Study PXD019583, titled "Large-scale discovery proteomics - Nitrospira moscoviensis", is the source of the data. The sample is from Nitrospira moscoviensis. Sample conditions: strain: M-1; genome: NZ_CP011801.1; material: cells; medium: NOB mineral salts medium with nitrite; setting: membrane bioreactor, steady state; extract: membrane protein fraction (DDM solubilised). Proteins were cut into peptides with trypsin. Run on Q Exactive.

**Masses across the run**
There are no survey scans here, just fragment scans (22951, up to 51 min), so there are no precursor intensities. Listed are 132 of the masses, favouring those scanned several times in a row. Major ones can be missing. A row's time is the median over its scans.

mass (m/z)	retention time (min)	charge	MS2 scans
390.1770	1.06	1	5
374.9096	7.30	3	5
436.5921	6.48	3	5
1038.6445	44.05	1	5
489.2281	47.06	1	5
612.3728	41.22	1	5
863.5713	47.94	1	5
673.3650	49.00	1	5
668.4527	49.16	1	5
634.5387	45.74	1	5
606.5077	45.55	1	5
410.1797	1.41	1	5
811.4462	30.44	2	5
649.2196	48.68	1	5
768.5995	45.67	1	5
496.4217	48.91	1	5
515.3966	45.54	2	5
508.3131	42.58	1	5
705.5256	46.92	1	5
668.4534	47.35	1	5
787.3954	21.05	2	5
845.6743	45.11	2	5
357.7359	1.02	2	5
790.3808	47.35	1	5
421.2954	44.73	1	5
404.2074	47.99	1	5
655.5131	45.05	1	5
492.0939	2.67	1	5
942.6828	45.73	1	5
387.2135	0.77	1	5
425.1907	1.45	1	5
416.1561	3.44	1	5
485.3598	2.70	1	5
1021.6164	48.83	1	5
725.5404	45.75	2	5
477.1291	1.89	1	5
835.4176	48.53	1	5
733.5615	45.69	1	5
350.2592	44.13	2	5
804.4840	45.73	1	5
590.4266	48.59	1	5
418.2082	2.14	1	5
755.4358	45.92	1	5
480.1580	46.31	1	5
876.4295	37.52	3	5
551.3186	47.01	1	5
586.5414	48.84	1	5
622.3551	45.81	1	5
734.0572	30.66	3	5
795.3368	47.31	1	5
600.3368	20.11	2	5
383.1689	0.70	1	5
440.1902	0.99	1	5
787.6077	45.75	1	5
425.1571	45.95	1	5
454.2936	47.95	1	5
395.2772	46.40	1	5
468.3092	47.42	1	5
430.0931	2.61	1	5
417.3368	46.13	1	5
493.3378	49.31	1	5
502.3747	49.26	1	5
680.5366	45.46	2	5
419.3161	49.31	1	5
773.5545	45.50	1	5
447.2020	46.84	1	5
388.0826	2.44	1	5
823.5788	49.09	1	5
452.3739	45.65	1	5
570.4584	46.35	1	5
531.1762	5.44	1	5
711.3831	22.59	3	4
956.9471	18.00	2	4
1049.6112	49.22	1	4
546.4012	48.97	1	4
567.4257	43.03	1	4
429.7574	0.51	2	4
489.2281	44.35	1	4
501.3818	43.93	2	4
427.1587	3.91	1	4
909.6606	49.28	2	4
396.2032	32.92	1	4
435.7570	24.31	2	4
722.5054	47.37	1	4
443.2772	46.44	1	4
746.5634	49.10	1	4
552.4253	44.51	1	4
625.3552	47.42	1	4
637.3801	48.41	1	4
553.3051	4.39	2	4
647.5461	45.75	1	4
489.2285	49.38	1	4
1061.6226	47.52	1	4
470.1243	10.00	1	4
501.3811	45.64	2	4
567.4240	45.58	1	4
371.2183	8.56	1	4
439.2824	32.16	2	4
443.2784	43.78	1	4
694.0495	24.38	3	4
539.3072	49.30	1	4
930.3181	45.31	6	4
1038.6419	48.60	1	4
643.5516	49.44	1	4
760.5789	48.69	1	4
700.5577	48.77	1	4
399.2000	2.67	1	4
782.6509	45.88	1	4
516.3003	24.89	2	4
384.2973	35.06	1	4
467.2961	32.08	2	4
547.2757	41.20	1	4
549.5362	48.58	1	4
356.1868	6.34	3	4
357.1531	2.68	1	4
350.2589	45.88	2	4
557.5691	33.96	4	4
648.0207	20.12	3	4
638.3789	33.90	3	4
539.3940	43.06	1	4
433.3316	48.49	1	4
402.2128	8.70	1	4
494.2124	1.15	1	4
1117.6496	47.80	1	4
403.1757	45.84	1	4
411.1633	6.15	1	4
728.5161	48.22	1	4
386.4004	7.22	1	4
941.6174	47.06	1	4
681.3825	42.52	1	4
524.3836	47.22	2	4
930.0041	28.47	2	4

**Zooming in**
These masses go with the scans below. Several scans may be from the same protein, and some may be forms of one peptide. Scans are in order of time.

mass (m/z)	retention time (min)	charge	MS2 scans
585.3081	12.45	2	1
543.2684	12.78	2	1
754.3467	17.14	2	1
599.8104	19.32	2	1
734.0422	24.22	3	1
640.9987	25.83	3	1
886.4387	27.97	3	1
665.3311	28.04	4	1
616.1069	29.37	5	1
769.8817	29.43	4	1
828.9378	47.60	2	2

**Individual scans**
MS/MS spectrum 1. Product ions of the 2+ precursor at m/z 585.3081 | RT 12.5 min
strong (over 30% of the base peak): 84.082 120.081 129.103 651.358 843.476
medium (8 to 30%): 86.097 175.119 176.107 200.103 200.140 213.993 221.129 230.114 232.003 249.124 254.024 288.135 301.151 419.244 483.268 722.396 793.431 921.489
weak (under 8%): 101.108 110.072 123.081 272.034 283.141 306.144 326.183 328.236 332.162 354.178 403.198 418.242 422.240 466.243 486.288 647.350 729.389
Assigned peaks: {"y1 +R": 175.119, "y6": 793.431, "b3 +SAA": 230.114, "y5-NH3": 647.350, "imm. F": 120.081}
Plausible peptides:
1. SAAFEARYVR (fairly confident)

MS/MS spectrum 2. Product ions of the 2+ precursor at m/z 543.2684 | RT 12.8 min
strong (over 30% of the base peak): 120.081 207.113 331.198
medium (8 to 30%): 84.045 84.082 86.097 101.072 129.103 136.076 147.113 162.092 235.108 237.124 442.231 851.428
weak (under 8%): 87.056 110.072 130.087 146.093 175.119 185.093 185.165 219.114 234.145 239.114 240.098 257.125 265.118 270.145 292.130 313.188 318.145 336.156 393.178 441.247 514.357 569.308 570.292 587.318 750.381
Assigned peaks: {"y1 +K": 147.113, "y2 +S": 234.145, "y3 +P": 331.198, "y5 +QQ": 587.318, "y6 +Y": 750.381, "y7 +T": 851.428, "b2 +SF": 235.108, "b3 +T": 336.156, "y1-H2O": 129.103, "y1-NH3": 130.087, "y3-H2O": 313.188, "y4-H2O": 441.247, "y4-NH3": 442.231, "y5-H2O": 569.308, "y5-NH3": 570.292, "b3-H2O": 318.145, "a2": 207.113, "int PS": 185.093, "int TY-CO": 237.124, "int QQ": 257.125, "int TY": 265.118, "int YQ": 292.130, "int TYQ": 393.178, "imm. Q-NH3": 84.045, "imm. K-NH3": 84.082, "imm. Q": 101.072, "imm. F": 120.081, "imm. Y": 136.076}
Plausible peptides:
1. SFTYQQPSK (confident)

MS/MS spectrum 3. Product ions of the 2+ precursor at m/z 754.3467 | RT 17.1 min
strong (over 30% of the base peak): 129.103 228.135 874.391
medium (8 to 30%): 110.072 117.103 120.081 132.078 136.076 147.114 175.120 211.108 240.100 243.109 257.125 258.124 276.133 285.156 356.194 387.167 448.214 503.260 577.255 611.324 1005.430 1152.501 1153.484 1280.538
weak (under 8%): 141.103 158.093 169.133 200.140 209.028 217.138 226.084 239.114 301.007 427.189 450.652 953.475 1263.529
Assigned peaks: {"y1 +R": 175.120, "y4 +GSE": 448.214, "y5 +E": 577.255, "y8 +PAE": 874.391, "y9 +M": 1005.430, "y10 +F": 1152.501, "y11 +Q": 1280.538, "b2 +VQ": 228.135, "b3 +Q": 356.194, "b4 +F": 503.260, "y1-NH3": 158.093, "y11-NH3": 1263.529, "b2-NH3": 211.108, "a2": 200.140, "int QQ": 257.125, "int QF": 276.133, "imm. F": 120.081}
Plausible peptides:
1. VQQFMPAEEGSER (confident)

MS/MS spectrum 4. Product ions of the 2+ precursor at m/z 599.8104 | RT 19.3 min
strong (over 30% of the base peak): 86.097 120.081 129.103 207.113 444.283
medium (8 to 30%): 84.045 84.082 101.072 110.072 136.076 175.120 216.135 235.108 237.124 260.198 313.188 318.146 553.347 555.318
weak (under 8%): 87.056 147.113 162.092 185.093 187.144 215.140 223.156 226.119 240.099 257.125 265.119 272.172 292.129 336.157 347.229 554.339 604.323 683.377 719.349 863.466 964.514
Compared with scan 2, the neutral mass is about 113.08 Da heavier. Shared peaks include that scan's b2 and b3. Moved by the same mass: that scan's y1 to 260.198 (y2 here), y2 to 347.229 (y3 here), y3 to 444.283 (y4 here), y6 to 863.466 (y7 here), y7 to 964.514 (y8 here).
Assigned peaks: {"y2 +KL": 260.198, "y3 +S": 347.229, "y4 +P": 444.283, "y7 +YQQ": 863.466, "y8 +T": 964.514, "b2 +SF": 235.108, "b3 +T": 336.157, "y5-NH3": 555.318, "y6-NH3": 683.377, "b3-H2O": 318.146, "a2": 207.113, "int PS": 185.093, "int SK": 216.135, "int QP": 226.119, "int TY-CO": 237.124, "int QQ": 257.125, "int TY": 265.119, "int YQ": 292.129, "int PSK": 313.188, "imm. Q-NH3": 84.045, "imm. K-NH3": 84.082, "imm. L/I": 86.097, "imm. Q": 101.072, "imm. F": 120.081, "imm. Y": 136.076}
Plausible peptides:
1. SFTYQQPSKL (confident)

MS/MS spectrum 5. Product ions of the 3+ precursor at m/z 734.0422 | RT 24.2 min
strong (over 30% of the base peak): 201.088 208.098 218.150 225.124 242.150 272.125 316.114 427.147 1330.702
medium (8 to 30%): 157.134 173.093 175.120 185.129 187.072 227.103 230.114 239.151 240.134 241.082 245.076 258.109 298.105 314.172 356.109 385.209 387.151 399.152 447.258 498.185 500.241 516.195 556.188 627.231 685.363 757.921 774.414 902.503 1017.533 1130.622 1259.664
Assigned peaks: {"y2 +KA": 218.150, "y4 +TQ": 447.258, "y7 +AQQ": 774.414, "y8 +K": 902.503, "y9 +D": 1017.533, "y10 +L": 1130.622, "y11 +E": 1259.664, "y12 +A": 1330.702, "y14 2+ +AL": 757.921, "b2 +LQ": 242.150, "y6-H2O": 685.363, "b2-NH3": 225.124, "int AEA": 272.125, "int EDA-H2O": 298.105, "int EAL": 314.172, "int EDA": 316.114, "int AEAL": 385.209, "int DAEA": 387.151}
Plausible peptides:
1. LQEDAEALAELDKAQQTQKA (confident)

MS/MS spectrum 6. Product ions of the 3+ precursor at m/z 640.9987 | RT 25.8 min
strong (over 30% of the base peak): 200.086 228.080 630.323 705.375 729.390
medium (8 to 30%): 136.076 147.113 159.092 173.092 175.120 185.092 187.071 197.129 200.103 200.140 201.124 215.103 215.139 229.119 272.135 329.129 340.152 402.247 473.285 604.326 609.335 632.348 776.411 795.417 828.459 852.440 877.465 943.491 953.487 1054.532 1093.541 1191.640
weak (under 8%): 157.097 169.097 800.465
Assigned peaks: {"y1 +R": 175.120, "y3 +LN": 402.247, "y4 +A": 473.285, "y5 +M": 604.326, "y6 +T": 705.375, "y7 +A": 776.411, "y8 +T": 877.465, "y10 +DT": 1093.541, "b6": 630.323, "b7 +V": 729.390, "b8 +V": 828.459, "b9 +D": 943.491, "y2-NH3": 272.135, "a8": 800.465, "int TA": 173.092, "int LS": 201.124, "int DV": 215.103}
Plausible peptides:
1. RLSGTDVVDTTATMALNR (confident)

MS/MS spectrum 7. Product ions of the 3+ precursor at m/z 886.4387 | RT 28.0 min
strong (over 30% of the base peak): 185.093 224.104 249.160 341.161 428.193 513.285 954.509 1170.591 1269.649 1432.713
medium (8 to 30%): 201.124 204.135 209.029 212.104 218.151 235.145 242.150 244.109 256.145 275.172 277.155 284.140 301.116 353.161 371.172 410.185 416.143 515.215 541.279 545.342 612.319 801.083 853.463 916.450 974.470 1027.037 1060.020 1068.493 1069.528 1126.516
Assigned peaks: {"y4": 545.342, "y7 +GNH": 853.463, "y8 +T": 954.509, "y9 +D": 1069.528, "y10 +T": 1170.591, "y11 +V": 1269.649, "y12 +Y": 1432.713, "y17 2+": 916.450, "b2 +SP": 185.093, "b3 +W": 371.172, "b4 +G": 428.193, "b5 +I": 541.279, "b6 +A": 612.319, "b12": 1126.516, "b3-H2O": 353.161, "b4-H2O": 410.185, "a5": 513.285, "int VT": 201.124, "int GIA": 242.150, "int WG": 244.109, "int PW-CO": 256.145, "int PW": 284.140, "int DGAG": 301.116, "int PWG": 341.161}
Plausible peptides:
1. SPWGIAVDGAGDVYVTDTGNHRIEK (confident)

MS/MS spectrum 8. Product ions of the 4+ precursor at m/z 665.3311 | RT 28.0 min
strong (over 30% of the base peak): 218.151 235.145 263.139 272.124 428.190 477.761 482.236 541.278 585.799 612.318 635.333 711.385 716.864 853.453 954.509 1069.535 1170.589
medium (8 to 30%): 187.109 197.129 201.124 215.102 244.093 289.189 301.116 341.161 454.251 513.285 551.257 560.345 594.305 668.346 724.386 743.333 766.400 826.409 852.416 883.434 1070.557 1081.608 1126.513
Assigned peaks: {"y8": 954.509, "y8 2+": 477.761, "y9 +D": 1069.535, "y10 +T": 1170.589, "y10 2+": 585.799, "y11 2+ +V": 635.333, "y12 2+ +Y": 716.864, "y13 2+ +V": 766.400, "y15 2+ +GD": 852.416, "b4": 428.190, "b5 +I": 541.278, "b6 +A": 612.318, "b7 +V": 711.385, "b8 +D": 826.409, "b9 +G": 883.434, "b12 +AGD": 1126.513, "b6-H2O": 594.305, "a5": 513.285, "int VD-CO": 187.109, "int VT": 201.124, "int VD": 215.102, "int VY-CO": 235.145, "int DGA": 244.093, "int VY": 263.139, "int VDG": 272.124, "int DGAG": 301.116, "int PWG": 341.161}
Plausible peptides:
1. SPWGIAVDGAGDVYVTDTGNHRIEK picked at isotope +1 (confident)

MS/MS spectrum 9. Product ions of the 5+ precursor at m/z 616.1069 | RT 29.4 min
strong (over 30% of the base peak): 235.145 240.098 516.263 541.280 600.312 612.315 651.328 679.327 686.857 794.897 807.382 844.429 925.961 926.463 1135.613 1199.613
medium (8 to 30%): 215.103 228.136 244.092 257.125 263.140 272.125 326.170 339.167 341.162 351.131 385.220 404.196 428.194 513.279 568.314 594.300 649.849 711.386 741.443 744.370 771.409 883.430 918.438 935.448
Assigned peaks: {"y11 2+": 686.857, "y12 2+ +D": 744.370, "y13 2+ +T": 794.897, "y14 2+ +V": 844.429, "y15 2+ +Y": 925.961, "b4": 428.194, "b5 +I": 541.280, "b6 +A": 612.315, "b7 +V": 711.386, "b9 +DG": 883.430, "y5-NH3 2+": 339.167, "b6-H2O": 594.300, "a5": 513.279, "int DGA": 244.092, "int VDG": 272.125, "int PWG": 341.162, "y15 2+ 13C": 926.463}
Plausible peptides:
1. SPWGIAVDGAGDVYVTDTGNHRIEKFDR picked at isotope +1 (fairly confident)

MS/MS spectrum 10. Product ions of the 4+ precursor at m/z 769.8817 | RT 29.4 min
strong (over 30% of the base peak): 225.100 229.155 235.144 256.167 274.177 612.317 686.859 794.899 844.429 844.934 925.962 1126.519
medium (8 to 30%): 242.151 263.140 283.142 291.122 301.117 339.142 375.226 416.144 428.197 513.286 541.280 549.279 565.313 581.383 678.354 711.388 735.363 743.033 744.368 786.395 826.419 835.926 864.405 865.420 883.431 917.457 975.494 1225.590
Assigned peaks: {"y4": 565.313, "y11 2+": 686.859, "y12 2+ +D": 744.368, "y13 2+ +T": 794.899, "y14 2+ +V": 844.429, "y15 2+ +Y": 925.962, "y16 2+ +V": 975.494, "b4": 428.197, "b5 +I": 541.280, "b6 +A": 612.317, "b7 +V": 711.388, "b8 +D": 826.419, "b9 +G": 883.431, "b12 +AGD": 1126.519, "b13 +V": 1225.590, "y11-NH3 2+": 678.354, "y12-H2O 2+": 735.363, "y13-NH3 2+": 786.395, "y14-NH3 2+": 835.926, "y15-NH3 2+": 917.457, "b9-H2O": 865.420, "a5": 513.286, "int VY-CO": 235.144, "int GIA": 242.151, "int VY": 263.140, "int DGAG": 301.117, "y14 2+ 13C": 844.934}
Plausible peptides:
1. SPWGIAVDGAGDVYVTDTGNHRIEKFDR picked at isotope +1 (fairly confident)

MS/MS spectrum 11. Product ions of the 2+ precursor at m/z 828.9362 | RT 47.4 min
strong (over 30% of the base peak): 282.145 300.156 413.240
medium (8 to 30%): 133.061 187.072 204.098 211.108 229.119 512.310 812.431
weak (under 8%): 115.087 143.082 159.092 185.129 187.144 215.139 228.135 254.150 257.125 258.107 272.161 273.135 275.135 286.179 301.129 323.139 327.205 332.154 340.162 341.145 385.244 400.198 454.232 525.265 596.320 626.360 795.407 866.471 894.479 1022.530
Assigned peaks: {"b2 +LD": 229.119, "b6": 626.360, "b2-H2O": 211.108}
Plausible peptides:
1. LDPAKTPEAIEVM(ox)AR (tentative)

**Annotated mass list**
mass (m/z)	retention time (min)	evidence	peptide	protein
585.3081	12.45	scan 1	SAAFEARYVR	HEAT repeat domain-containing protein (A0A0K2GD76)
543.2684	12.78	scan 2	SFTYQQPSK	rpmH
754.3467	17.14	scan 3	VQQFMPAEEGSER	Putative NHL repeat protein (A0A0K2G9Z7)
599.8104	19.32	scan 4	SFTYQQPSKL	rpmH
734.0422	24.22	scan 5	LQEDAEALAELDKAQQTQKA	Putative NHL repeat protein (A0A0K2G9Z7)
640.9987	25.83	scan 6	RLSGTDVVDTTATMALNR	rpmI
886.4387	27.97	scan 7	SPWGIAVDGAGDVYVTDTGNHRIEK	Putative NHL repeat protein (A0A0K2G9Z7)
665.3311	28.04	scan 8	SPWGIAVDGAGDVYVTDTGNHRIEK picked at isotope +1	Putative NHL repeat protein (A0A0K2G9Z7)
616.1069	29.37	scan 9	SPWGIAVDGAGDVYVTDTGNHRIEKFDR picked at isotope +1	Putative NHL repeat protein (A0A0K2G9Z7)
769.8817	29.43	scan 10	SPWGIAVDGAGDVYVTDTGNHRIEKFDR picked at isotope +1	Putative NHL repeat protein (A0A0K2G9Z7)
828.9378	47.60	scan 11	LDPAKTPEAIEVM(ox)AR (uncertain)	HEAT repeat domain-containing protein (A0A0K2GD76), if the peptide is right

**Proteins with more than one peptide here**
- Scans 2 and 4: 2 peptides of Large ribosomal subunit protein bL34 (rpmH, A0A0K2G6X0). These scans cover residues 2-11 of its 45 residues.
- Scans 3, 5, 7, 8, 9 and 10: 4 peptides of Putative NHL repeat protein (NITMOv2_1342, A0A0K2G9Z7). These scans cover residues 888-915 and 957-989 of its 989 residues.